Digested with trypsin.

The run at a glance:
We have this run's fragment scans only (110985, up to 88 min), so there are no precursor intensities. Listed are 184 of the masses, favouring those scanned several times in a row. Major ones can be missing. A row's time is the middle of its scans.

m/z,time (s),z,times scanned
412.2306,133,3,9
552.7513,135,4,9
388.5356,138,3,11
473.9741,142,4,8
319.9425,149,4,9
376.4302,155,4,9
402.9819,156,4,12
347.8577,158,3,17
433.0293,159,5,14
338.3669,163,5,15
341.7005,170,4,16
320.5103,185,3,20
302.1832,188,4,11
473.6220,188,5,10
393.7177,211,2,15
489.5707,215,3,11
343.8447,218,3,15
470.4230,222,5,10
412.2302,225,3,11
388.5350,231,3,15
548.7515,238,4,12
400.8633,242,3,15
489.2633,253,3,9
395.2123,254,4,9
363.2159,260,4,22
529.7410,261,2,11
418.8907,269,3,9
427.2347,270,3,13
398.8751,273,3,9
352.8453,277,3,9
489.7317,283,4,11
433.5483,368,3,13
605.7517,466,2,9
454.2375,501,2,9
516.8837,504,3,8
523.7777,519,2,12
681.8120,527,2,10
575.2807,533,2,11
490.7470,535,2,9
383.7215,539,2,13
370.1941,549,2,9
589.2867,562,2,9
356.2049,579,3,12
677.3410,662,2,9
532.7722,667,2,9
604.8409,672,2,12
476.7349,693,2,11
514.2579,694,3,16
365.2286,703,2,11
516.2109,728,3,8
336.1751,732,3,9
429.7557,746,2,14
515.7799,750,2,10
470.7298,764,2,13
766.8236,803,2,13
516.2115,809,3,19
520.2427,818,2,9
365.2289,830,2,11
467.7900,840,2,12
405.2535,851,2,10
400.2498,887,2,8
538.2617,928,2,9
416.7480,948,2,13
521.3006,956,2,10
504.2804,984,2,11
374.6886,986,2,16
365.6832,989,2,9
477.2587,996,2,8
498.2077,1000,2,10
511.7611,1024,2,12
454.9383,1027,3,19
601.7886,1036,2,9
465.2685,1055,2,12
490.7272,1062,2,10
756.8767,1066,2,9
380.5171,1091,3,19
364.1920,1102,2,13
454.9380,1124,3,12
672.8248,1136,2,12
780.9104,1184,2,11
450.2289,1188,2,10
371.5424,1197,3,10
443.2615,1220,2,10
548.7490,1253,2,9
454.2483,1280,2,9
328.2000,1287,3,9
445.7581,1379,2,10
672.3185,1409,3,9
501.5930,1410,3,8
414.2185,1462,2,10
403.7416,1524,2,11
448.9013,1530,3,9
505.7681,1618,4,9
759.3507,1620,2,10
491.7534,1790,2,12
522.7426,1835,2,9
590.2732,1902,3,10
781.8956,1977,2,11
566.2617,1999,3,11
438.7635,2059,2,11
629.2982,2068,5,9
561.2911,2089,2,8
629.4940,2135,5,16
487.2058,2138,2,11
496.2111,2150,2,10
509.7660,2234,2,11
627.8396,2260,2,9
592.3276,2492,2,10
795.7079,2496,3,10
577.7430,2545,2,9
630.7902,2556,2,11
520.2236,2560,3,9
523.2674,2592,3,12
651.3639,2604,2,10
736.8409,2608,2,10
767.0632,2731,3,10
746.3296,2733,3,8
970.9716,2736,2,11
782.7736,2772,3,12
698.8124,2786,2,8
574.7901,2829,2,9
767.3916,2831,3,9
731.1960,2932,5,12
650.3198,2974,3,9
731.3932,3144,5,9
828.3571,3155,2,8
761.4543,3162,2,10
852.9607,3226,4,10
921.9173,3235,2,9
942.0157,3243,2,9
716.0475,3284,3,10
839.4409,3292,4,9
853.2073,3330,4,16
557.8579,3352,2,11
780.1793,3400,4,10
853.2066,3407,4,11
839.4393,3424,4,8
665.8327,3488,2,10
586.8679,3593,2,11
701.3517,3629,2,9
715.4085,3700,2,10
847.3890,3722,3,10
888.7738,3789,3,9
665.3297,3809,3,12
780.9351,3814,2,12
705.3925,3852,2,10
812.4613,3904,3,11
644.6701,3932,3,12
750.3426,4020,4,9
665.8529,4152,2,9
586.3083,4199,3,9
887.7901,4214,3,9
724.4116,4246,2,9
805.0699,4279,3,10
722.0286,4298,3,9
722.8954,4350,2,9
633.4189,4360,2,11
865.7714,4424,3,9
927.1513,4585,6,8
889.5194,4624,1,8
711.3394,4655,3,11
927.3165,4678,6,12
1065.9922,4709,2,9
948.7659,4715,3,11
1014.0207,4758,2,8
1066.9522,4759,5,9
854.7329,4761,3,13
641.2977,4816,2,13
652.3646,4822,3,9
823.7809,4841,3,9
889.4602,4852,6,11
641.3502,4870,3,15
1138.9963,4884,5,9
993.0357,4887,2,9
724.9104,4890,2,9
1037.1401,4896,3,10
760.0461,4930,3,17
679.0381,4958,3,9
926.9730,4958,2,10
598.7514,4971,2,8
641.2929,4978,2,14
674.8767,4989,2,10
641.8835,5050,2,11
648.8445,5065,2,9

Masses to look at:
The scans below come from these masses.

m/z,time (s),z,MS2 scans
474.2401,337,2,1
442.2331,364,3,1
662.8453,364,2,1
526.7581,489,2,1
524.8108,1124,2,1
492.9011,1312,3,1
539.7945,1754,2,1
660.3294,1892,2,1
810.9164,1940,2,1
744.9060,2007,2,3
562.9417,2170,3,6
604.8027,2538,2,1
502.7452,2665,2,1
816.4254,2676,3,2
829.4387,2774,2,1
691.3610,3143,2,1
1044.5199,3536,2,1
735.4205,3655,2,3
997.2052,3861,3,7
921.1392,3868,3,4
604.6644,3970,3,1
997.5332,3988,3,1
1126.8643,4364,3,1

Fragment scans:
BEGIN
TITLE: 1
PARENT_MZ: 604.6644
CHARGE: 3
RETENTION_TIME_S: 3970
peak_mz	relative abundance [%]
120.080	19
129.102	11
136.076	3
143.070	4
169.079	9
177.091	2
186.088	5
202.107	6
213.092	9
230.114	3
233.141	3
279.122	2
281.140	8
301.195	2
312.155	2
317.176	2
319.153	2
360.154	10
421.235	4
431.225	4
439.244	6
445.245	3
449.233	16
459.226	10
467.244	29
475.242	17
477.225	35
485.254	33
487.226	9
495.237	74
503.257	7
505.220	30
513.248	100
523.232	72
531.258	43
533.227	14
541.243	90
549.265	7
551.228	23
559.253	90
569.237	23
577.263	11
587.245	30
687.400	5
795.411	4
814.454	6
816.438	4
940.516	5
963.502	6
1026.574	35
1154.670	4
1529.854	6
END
Annotation: y4 475.242; y6 +IV 687.400; y7 +E 816.438; y9 +PL 1026.574; y10 +K 1154.670; y13 +DFL 1529.854; b2 +AN 186.088; F immonium 120.080
Peptide: ANPDFLKPLEIVGGWR - 90%

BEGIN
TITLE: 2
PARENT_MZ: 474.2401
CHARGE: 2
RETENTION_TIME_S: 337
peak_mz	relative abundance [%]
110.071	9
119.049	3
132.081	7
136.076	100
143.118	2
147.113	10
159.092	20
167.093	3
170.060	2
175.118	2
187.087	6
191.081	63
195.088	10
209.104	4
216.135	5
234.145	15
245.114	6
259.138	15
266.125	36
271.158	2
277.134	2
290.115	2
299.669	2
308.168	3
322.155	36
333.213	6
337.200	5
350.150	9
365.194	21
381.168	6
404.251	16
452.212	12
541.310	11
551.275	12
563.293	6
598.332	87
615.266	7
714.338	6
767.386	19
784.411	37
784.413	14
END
Annotation: y1 +K 147.113; y2 +S 234.145; y3 +V 333.213; y4 +A 404.251; y5 +H 541.310; y5^2 271.158; y6 +G 598.332; y6^2 299.669; y7 +W 784.411; b2 +YW 350.150; b5 +GHA 615.266; b6 +V 714.338; y2-18 216.135; y7-17 767.386; a2 322.155; int GH-28 167.093; int GH 195.088; int HA 209.104; int GHA 266.125; int GHAV 365.194; int WGH 381.168; H immonium 110.071; Y immonium 136.076; W immonium 159.092
Peptide: YWGHAVSK - 99%

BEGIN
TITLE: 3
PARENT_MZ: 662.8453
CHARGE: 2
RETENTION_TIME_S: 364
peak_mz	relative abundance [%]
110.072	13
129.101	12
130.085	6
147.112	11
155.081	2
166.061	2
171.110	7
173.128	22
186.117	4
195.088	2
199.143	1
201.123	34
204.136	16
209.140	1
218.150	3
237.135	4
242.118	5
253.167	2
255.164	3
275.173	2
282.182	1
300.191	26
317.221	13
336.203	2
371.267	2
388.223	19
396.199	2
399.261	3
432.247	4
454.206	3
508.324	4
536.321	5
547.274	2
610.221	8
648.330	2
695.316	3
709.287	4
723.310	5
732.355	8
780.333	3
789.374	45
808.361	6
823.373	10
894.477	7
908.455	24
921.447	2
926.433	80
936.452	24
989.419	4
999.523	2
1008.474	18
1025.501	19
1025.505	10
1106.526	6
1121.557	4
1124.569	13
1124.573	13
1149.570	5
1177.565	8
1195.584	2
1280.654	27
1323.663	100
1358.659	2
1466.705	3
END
Annotation: y1 +K 147.112; y2 +G 204.136; y3 +L 317.221; y4 +D 432.247; y5 +D 547.274; y7 +GQ 732.355; y8 +G 789.374; y9 +H 926.433; y10 +V 1025.501; y11 +V 1124.569; b2 +TV 201.123; b3 +V 300.191; b4 +V 399.261; b5 +H 536.321; b10 1008.474; b11 +L 1121.557; y1-18 129.101; y1-17 130.085; b3-18 282.182; a2 173.128; a4 371.267; a5 508.324; int HG 195.088; int VV 199.143; int VH-28 209.140; int VH 237.135; int VVH 336.203; H immonium 110.072
Peptide: TVVVHGGQDDLGK - 99%

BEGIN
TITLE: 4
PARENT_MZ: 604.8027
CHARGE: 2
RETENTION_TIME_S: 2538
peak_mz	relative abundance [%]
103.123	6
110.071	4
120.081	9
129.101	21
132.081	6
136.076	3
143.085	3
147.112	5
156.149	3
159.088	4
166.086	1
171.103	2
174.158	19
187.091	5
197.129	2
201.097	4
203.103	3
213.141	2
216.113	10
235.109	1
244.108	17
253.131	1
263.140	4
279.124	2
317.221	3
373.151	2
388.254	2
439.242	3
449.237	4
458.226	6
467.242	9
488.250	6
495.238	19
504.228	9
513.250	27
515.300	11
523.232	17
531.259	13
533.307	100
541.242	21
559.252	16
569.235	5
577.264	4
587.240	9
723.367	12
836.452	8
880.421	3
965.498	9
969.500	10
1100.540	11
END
Annotation: y1 +K 147.112; y3 +GI 317.221; y4 +A 388.254; y7 +GDY 723.367; y8 +I 836.452; y9 +E 965.498; b2 +GW 244.108; b3 +E 373.151; y1-18 129.101; a2 216.113; Y immonium 136.076
Peptide: GWEIGDYAGIK - 99%

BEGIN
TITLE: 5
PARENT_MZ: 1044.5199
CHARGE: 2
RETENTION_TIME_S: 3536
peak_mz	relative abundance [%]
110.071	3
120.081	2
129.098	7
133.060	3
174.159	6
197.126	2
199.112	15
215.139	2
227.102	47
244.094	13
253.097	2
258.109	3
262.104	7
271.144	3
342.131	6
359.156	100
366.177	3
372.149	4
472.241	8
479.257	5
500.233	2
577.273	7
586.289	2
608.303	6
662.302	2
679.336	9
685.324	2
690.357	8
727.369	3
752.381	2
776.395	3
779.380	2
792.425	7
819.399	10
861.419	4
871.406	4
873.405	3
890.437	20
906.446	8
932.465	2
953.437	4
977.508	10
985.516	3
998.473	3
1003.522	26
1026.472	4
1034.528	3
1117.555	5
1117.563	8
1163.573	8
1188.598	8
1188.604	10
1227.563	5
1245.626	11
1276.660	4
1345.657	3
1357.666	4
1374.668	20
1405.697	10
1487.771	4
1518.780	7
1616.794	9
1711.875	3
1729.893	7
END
Annotation: y1 +N 133.060; y2 +E 262.104; y3 +P 359.156; y4 +I 472.241; b5 577.273; b6 +I 690.357; b7 +E 819.399; b8 +A 890.437; b9 +I 1003.522; b10 +N 1117.563; b11 +A 1188.598; b12 +G 1245.626; b13 +E 1374.668; b15 +IE 1616.794; b16 +I 1729.893; y2-18 244.094; y3-17 342.131; b8-17 873.405; b9-18 985.516; b11-17^2 586.289; b16-18 1711.875; int PE 227.102; int AGE 258.109; int HDI 366.177; int NAGE 372.149; H immonium 110.071
Peptide: NPHDIIEAINAGEIEIPEN - 99%

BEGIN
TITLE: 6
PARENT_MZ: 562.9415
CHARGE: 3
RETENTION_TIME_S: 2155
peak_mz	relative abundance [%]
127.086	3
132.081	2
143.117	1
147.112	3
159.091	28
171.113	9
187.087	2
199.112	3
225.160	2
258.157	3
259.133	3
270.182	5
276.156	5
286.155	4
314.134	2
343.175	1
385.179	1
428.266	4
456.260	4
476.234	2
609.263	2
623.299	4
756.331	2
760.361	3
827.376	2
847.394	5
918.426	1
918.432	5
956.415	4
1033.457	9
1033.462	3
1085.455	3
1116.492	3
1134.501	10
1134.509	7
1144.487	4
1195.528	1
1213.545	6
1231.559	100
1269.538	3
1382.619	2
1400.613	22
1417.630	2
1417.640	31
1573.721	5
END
Annotation: y1 +K 147.112; y2 +E 276.156; y4 +AE 476.234; y5 +F 623.299; y6 +H 760.361; y7 +S 847.394; y8 +A 918.432; y9 +D 1033.457; y10 +T 1134.509; y11 +P 1231.559; y12 +W 1417.640; y14 +GV 1573.721; b2 +LG 171.113; b3 +V 270.182; b4 +W 456.260; y2-17 259.133; y10-18 1116.492; y11-18 1213.545; y12-17 1400.613; a2 143.117; a4 428.266; int VW 286.155; int PTD 314.134; int GVW 343.175; int PTDASH 609.263; W immonium 159.091
Peptide: LGVWPTDASHFAEEK - 99%

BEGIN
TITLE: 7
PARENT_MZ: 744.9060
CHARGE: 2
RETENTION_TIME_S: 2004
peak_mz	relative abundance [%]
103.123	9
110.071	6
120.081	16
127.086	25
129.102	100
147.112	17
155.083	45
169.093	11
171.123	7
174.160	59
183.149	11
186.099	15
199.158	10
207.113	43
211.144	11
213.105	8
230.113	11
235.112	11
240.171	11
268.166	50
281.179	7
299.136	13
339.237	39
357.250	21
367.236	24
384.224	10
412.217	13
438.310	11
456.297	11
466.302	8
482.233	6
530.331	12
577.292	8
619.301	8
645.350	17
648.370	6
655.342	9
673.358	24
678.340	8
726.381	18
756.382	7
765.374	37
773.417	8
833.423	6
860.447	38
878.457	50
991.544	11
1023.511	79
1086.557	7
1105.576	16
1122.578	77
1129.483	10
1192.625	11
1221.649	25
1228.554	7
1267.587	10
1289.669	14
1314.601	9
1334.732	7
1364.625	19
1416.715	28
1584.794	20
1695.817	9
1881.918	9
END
Annotation: y1 +K 147.112; y5 530.331; y7 +QD 773.417; y8 +S 860.447; y9 +Y 1023.511; y10 +V 1122.578; y11 +V 1221.649; y12 +L 1334.732; b2 +GP 155.083; b3 +L 268.166; b4 +V 367.236; b5 +V 466.302; y1-18 129.102; y7-17 756.382; a2 127.086; a3 240.171; a4 339.237; a5 438.310; int NGLV 384.224
Peptide: GPLVVYSQDNGLVK - 99%

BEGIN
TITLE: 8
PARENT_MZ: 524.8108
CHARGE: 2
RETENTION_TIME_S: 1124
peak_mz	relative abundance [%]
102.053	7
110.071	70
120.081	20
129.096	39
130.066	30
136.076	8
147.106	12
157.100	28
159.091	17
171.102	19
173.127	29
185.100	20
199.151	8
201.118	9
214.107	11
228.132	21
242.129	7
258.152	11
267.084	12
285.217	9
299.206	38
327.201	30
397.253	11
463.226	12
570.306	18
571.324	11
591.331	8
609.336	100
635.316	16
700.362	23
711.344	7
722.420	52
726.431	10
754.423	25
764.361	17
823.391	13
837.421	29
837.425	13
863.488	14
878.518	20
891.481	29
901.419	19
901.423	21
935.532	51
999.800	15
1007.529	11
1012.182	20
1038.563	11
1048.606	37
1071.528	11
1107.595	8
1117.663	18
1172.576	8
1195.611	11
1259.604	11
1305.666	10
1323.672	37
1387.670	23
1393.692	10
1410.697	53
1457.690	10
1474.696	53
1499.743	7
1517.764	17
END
Annotation: y3 +HLK 397.253; y5 +PD 609.336; y6 +I 722.420; y8 +GV 878.518; y9 +G 935.532; b3 +LGG 228.132; b4 +V 327.201; y5-18 591.331; a4 299.206; H immonium 110.071
Peptide: LGGVIPDHLK - 99%

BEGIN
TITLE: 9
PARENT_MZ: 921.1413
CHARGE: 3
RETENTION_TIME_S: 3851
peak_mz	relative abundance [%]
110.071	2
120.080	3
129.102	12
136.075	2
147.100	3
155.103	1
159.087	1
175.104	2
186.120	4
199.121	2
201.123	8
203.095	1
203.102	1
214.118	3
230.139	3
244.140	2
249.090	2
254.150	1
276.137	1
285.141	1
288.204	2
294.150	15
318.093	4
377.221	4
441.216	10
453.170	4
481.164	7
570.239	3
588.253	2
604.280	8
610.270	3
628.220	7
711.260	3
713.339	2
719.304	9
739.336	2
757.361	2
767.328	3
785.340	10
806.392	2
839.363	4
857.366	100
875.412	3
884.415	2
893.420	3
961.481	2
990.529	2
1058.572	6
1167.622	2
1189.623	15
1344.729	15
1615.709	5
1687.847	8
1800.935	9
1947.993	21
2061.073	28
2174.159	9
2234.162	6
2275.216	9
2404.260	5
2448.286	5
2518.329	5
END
Annotation: y2 +IR 288.204; y8 990.529; y11 +PTR 1344.729; y14 +NND 1687.847; y15 +L 1800.935; y16 +F 1947.993; y17 +I 2061.073; y18 +I 2174.159; y19 +T 2275.216; y20 +E 2404.260; b5 588.253; b5-18 570.239; a2 201.123; F immonium 120.080; Y immonium 136.075
Peptide: DIEETIIFLNNDPTRPAYIEEIR - 90%

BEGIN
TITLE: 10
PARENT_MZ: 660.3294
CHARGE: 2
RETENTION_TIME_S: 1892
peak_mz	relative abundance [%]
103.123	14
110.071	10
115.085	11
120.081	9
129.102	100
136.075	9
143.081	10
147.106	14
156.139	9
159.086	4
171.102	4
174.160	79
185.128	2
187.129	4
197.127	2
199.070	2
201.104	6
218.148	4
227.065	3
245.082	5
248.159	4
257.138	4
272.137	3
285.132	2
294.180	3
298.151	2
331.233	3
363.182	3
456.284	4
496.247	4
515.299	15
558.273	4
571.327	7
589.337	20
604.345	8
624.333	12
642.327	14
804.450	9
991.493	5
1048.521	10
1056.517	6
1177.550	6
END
Annotation: y2 +AK 218.148; y3 +L 331.233; y5 +AW(+15.99) 604.345; y7 +SL 804.450; y9 +DE 1048.521; y10 +E 1177.550; b2 +AA 143.081; y1-18 129.102; a2 115.085
Peptide: AAEDESLAW(+15.99)LAK - 40% / something else - 60%

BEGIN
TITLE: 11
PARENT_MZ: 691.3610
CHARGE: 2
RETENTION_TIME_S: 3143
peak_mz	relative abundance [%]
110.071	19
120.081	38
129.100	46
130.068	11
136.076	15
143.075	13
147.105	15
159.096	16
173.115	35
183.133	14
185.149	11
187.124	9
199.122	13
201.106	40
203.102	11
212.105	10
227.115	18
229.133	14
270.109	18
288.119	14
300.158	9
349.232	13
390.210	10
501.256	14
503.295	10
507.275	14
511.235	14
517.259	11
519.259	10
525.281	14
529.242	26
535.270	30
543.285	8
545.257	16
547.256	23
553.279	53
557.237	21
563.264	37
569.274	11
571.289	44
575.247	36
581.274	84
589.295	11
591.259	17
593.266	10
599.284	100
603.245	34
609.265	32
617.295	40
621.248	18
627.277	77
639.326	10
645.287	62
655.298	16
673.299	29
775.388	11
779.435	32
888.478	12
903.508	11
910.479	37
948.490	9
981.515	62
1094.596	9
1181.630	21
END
Annotation: y3 +TNR 390.210; y4 +I 503.295; y6 +YL 779.435; y7 +M 910.479; y8 +A 981.515; y9 +I 1094.596; y10 +S 1181.630; b3 +AES 288.119; b3-18 270.109; Y immonium 136.076
Peptide: AESIAMYLITNR - 90%

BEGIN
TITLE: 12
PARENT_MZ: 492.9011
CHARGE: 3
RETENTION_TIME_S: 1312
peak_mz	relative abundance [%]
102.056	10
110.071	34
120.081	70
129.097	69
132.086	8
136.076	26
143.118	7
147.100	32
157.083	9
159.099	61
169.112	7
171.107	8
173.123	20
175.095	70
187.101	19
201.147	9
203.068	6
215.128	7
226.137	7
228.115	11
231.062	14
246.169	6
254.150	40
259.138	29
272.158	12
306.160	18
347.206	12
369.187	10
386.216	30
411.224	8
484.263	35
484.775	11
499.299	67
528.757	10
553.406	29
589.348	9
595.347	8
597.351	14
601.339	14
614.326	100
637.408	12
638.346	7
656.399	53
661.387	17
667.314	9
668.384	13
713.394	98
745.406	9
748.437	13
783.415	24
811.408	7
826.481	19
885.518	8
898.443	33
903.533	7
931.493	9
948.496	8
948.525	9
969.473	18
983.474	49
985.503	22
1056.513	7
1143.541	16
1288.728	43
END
Annotation: y3 +TAR 347.206; y4 +H 484.263; y5 +L 597.351; y6 +A 668.384; y7 +D 783.415; y8 +D 898.443; y9 +A 969.473; y10 +S 1056.513; y10^2 528.757; y11 +S 1143.541; a2 306.160; H immonium 110.071; F immonium 120.081
Peptide: FWSSADDALHTAR - 99%

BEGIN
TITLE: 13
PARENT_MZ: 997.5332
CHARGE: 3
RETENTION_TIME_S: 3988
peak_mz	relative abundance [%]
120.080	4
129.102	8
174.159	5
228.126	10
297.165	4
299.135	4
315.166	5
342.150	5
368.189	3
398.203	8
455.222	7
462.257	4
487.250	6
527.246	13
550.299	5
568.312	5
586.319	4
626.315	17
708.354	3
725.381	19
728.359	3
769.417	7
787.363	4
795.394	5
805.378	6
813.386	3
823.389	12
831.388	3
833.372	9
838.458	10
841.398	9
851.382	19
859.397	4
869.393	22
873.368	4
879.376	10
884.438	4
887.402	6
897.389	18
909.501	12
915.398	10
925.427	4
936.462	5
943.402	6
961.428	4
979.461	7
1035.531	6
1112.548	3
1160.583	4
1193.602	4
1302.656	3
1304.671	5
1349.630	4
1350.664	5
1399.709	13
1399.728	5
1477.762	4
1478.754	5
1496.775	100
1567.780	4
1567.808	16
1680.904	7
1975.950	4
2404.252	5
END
Annotation: y4 462.257; y7 +HAV 769.417; y10 +YLD 1160.583; y12 +AA 1302.656; y13 +P 1399.728; y14 +P 1496.775; y15 +A 1567.808; y16 +I 1680.904; b3 +LNS 315.166; b6 +ASI 586.319; b9 +PSN 884.438; b11 +VE 1112.548; y1-18 129.102; y14-18 1478.754; b4-18 368.189; b5-18 455.222; b6-18 568.312; b12-18 1193.602; b15-17 1477.762; int PSN 299.135; int PSNV 398.203; int PSNVE 527.246; int PSNVEV 626.315
Peptide: LNSASIPSNVEVVIAPPAAYLDHAVSLN(+0.98)K - 85% / something else - 15%

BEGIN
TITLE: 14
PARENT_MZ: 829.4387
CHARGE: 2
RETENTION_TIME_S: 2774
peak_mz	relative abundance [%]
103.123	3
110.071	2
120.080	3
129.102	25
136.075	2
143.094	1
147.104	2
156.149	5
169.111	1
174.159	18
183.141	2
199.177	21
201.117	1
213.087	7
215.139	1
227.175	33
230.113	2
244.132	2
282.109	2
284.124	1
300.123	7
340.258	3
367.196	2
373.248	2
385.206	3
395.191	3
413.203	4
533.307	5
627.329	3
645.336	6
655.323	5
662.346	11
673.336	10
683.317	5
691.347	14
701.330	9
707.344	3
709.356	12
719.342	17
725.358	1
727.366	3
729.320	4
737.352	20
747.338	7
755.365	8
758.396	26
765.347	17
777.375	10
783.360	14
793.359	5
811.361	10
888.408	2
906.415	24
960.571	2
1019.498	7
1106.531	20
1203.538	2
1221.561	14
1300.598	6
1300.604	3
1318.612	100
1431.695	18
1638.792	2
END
Annotation: y5 533.307; y6 +E 662.346; y7 +D 777.375; y8 +E 906.415; y9 +I 1019.498; y10 +S 1106.531; y11 +D 1221.561; y12 +P 1318.612; y13 +L 1431.695; b2 +IL 227.175; b3 +L 340.258; y8-18 888.408; y11-18 1203.538; y12-18 1300.604; y13-18^2 707.344; int PD 213.087; int LPDS 413.203
Peptide: ILLPDSIEDESTGLR - 99%

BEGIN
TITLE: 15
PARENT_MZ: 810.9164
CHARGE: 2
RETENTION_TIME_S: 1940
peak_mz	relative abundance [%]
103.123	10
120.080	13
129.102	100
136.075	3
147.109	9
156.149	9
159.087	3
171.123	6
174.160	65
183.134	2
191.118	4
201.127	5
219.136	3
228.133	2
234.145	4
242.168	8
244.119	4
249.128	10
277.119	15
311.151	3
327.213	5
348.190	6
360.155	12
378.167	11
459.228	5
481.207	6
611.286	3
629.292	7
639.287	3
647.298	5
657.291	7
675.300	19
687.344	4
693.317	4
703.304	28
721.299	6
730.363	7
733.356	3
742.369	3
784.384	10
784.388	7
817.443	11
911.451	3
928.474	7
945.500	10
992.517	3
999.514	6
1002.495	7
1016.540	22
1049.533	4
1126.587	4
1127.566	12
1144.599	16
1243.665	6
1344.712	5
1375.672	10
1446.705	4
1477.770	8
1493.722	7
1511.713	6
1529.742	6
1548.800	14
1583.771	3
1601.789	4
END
Annotation: y2 +SK 234.145; y3 +N 348.190; y7 817.443; y8 +Q 945.500; y9 +A 1016.540; y10 +Q 1144.599; y11 +V 1243.665; y12 +T 1344.712; b2 +FE 277.119; b3 +T 378.167; y1-18 129.102; y8-17 928.474; y9-17 999.514; y10-18 1126.587; y10-17 1127.566; b3-18 360.155; b4-18 459.228; F immonium 120.080
Peptide: FETVQAQINELNSK - 99%

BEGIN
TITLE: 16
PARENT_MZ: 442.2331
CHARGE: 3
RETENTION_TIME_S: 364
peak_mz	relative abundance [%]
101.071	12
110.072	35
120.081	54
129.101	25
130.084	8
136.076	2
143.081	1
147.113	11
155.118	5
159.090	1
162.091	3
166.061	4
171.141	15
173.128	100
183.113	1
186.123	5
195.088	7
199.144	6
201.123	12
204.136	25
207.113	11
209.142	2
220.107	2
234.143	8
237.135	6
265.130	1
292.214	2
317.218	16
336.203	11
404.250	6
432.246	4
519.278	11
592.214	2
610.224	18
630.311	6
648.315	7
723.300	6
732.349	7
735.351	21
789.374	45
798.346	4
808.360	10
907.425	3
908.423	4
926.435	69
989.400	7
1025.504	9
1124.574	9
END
Same neutral mass as scan 3, at another charge and at about the same time. The peaks in common include scan 3's y2, y3, y4, y7, y8, y9, y10 and y11.
Annotation: y1 +K 147.113; y2 +G 204.136; y3 +L 317.218; y4 +D 432.246; y7 +GQD 732.349; y8 +G 789.374; y9 +H 926.435; y10 +V 1025.504; y11 +V 1124.574; b2 +TV 201.123; y1-18 129.101; y1-17 130.084; y2-18 186.123; y5-18^2 265.130; y9-18 908.423; b2-18 183.113; a2 173.128; int HG 195.088; int VV 199.144; int VH-28 209.142; int VH 237.135; int VVH 336.203; Q immonium 101.071; H immonium 110.072
Peptide: TVVVHGGQDDLGK - 99%

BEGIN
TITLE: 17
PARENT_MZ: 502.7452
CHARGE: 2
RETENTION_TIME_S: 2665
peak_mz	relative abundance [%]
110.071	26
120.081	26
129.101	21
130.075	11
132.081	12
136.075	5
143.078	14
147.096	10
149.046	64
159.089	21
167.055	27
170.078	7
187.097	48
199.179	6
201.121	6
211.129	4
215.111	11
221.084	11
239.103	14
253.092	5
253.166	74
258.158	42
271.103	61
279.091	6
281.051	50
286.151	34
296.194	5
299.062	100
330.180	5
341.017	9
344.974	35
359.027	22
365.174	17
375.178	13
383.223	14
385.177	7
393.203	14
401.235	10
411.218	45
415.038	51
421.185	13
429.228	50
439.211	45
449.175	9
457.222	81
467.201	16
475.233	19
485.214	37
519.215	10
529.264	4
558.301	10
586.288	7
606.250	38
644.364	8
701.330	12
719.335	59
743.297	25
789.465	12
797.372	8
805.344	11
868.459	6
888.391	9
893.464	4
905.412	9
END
Annotation: y2 +HD 271.103; y4 +FT 519.215; y5 +S 606.250; y6 +L 719.335; y7 +W 905.412; b2 +VW 286.151; y2-18 253.092; y6-18 701.330; a2 258.158; H immonium 110.071; F immonium 120.081; W immonium 159.089
Peptide: VWLSFTHD - 99%

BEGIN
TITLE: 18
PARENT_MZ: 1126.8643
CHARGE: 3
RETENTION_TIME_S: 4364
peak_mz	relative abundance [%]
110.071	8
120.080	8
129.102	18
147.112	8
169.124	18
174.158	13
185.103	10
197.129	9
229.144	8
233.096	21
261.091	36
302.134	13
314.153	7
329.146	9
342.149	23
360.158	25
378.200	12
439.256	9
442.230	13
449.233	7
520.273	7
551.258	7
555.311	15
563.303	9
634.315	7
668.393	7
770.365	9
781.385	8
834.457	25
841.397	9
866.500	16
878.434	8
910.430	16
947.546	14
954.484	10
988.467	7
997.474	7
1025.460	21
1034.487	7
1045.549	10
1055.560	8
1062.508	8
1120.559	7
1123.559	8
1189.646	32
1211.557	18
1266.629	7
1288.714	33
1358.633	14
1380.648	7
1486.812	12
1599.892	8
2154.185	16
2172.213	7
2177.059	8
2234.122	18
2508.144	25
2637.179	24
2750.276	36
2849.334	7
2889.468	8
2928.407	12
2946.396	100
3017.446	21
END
Annotation: y1 +K 147.112; y4 +SGS 378.200; y5 +A 449.233; y6 +A 520.273; y7 +N 634.315; y8 +F 781.385; y9 +E 910.430; y10 +D 1025.460; y12 +SV 1211.557; y13 +F 1358.633; y20 2177.059; y23 +SED 2508.144; y24 +E 2637.179; y25 +L 2750.276; y26 +V 2849.334; y27 +P 2946.396; y28 +A 3017.446; b2 +EM 261.091; b3 +V 360.158; b26 2928.407; y1-18 129.102; y18-17^2 988.467; b3-18 342.149; a2 233.096; int PV 197.129; int SVD 302.134; int PVLE 439.256; F immonium 120.080
Peptide: EMVAPVLESEDALYDKIDFSVDEFNAASGSK at M+2 - 99%

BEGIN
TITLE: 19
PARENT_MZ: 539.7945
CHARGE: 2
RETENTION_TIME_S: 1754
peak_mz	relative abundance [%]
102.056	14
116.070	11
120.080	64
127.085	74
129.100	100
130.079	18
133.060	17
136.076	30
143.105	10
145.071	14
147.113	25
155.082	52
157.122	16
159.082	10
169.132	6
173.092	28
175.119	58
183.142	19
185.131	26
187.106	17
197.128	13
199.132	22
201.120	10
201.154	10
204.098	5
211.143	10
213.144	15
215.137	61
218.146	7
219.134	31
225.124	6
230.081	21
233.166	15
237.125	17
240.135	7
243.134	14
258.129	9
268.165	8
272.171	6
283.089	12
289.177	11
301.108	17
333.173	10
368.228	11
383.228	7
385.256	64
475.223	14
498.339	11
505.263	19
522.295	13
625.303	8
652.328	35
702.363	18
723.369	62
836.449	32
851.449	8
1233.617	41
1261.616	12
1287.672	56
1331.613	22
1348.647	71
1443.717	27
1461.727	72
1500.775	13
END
Annotation: y1 +K 147.113; y2 +A 218.146; y5 +SEA 505.263; y6 +F 652.328; y7 +A 723.369; y8 +I 836.449; b2 +EI 243.134; y2-17 201.120; b2-18 225.124; a1 102.056; a2 215.137; F immonium 120.080
Peptide: EIIAFSEAAK - 99%

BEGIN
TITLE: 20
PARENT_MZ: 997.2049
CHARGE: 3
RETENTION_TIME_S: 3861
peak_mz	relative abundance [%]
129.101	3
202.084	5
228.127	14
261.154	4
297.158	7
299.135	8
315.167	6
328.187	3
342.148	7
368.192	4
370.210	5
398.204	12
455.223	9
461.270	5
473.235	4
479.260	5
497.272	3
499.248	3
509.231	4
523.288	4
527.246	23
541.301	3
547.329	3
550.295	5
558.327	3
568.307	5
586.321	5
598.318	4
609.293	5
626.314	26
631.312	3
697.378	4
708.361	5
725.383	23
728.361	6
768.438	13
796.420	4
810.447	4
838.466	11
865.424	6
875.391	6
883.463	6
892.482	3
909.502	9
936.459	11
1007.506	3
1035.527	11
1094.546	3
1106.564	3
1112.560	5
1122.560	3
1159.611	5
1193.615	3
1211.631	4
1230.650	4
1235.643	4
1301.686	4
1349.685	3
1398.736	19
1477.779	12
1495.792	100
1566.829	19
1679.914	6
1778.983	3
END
Relative to scan 13, the neutral mass is about 0.98 Da lighter. Recurring here: scan 13's b3, b6 and b11. Moved by the same mass: scan 13's y4 to 461.270, y7 to 768.438, y10 to 1159.611, y12 to 1301.686, y13 to 1398.736.
Annotation: y2 +NK 261.154; y4 +SL 461.270; y7 +HAV 768.438; y8 +D 883.463; y10 +YL 1159.611; y11 +A 1230.650; y12 +A 1301.686; y13 +P 1398.736; y14 +P 1495.792; y15 +A 1566.829; y16 +I 1679.914; y17 +V 1778.983; y26^3 892.482; b3 +LNS 315.167; b5 +AS 473.235; b6 +I 586.321; b11 1112.560; b12 +V 1211.631; y1-18 129.101; b3-18 297.158; b4-18 368.192; b5-18 455.223; b6-18 568.307; b11-18 1094.546; b12-18 1193.615; b15-17 1477.779; a6 558.327; int NS 202.084; int PSN 299.135; int VEV 328.187; int PSNV 398.204; int PSNVE 527.246; int PSNVEV 626.314; int PAAYLD 631.312
Peptide: LNSASIPSNVEVVIAPPAAYLDHAVSLNK - 99%

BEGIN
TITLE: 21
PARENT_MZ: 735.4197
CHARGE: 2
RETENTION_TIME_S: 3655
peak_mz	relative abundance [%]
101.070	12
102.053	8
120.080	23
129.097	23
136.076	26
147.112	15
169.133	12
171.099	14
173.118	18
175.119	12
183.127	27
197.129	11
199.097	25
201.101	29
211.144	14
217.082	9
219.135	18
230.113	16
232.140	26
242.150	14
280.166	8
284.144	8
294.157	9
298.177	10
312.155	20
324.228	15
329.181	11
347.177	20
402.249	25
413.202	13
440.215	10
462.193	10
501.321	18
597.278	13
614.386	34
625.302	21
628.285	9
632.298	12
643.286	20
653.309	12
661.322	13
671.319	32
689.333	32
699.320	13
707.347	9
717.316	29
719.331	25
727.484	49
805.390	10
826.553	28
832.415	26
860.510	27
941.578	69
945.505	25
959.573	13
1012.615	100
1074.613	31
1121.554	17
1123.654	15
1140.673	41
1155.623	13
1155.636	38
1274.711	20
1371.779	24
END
Annotation: y1 +R 175.119; y2 +G 232.140; y4 +AV 402.249; y5 +V 501.321; y7 +LL 727.484; y8 +V 826.553; y9 +D 941.578; y10 +A 1012.615; y11 +Q 1140.673; b2 +ES 217.082; y11-17 1123.654; b3-18 312.155; b4-18 440.215; a1 102.053; int SLQ 329.181; Q immonium 101.070
Peptide: ESLQADVLLVAVGR - 99%

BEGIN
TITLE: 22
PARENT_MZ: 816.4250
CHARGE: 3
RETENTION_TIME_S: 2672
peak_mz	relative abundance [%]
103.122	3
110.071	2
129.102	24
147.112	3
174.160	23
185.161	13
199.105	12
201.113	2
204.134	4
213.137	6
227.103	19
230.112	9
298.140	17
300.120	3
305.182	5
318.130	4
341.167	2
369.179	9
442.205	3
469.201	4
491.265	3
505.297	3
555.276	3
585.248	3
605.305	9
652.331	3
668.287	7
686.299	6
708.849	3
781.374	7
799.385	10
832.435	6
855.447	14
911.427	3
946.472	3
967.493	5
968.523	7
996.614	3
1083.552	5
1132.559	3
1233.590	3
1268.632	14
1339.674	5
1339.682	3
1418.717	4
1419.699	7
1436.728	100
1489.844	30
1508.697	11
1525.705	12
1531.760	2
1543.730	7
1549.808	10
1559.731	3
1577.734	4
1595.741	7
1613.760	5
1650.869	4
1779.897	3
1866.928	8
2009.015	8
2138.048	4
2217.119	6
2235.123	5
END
Annotation: y1 +K 147.112; y2 +G 204.134; y3 +T 305.182; y4 +W 491.265; y5 +N 605.305; y7 +HI 855.447; y8 +I 968.523; y9 +D 1083.552; y11 +GQ 1268.632; y12 +A 1339.674; y13 +P 1436.728; y14 +L 1549.808; y15 +T 1650.869; y16 +E 1779.897; y17 +S 1866.928; y19 +AA 2009.015; y20 +E 2138.048; y21 +P 2235.123; y1-18 129.102; y13-18 1418.717; y13-17 1419.699; y21-18 2217.119; a2 185.161; int PE 227.103; int AAS 230.112; int PEA 298.140; int SET-18 300.120; int SET 318.130; int PEAA 369.179; int PAGQD 469.201; int PEAASE 585.248; H immonium 110.071
Peptide: VLPEAASETLPAGQDIHINWTGK - 99%

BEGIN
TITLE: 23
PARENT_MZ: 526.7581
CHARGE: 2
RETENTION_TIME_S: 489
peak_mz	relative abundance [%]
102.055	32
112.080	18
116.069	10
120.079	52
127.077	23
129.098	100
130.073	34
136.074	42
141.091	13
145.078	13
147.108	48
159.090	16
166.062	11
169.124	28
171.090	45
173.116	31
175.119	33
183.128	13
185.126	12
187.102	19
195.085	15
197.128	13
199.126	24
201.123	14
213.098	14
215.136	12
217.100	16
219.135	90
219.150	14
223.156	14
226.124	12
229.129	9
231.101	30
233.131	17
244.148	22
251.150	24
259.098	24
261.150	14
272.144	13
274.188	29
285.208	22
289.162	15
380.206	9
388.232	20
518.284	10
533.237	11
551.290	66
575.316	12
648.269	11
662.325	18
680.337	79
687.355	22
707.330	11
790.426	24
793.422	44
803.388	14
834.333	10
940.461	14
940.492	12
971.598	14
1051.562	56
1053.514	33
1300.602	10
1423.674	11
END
Annotation: y1 +R 175.119; y2 +N 289.162; y3 +V 388.232; y4 +Y 551.290; y5 +E 680.337; y6 +I 793.422; y5-18 662.325; a1 102.055; a2 231.101; Y immonium 136.074
Peptide: EEIEYVNR at M+1 - 99%

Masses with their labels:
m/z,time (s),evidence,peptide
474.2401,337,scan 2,YWGHAVSK
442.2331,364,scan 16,TVVVHGGQDDLGK
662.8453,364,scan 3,TVVVHGGQDDLGK
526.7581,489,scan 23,EEIEYVNR at M+1
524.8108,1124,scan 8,LGGVIPDHLK
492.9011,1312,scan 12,FWSSADDALHTAR
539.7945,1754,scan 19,EIIAFSEAAK
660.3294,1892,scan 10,AAEDESLAW(+15.99)LAK (only a guess)
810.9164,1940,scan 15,FETVQAQINELNSK
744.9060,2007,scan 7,GPLVVYSQDNGLVK
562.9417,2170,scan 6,LGVWPTDASHFAEEK
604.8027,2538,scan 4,GWEIGDYAGIK
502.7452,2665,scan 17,VWLSFTHD
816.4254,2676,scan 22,VLPEAASETLPAGQDIHINWTGK
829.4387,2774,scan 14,ILLPDSIEDESTGLR
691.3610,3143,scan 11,AESIAMYLITNR
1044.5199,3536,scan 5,NPHDIIEAINAGEIEIPEN
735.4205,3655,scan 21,ESLQADVLLVAVGR
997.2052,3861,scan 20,LNSASIPSNVEVVIAPPAAYLDHAVSLNK
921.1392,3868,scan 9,DIEETIIFLNNDPTRPAYIEEIR
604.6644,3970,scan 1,ANPDFLKPLEIVGGWR
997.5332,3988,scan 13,LNSASIPSNVEVVIAPPAAYLDHAVSLN(+0.98)K
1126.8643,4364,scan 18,EMVAPVLESEDALYDKIDFSVDEFNAASGSK at M+2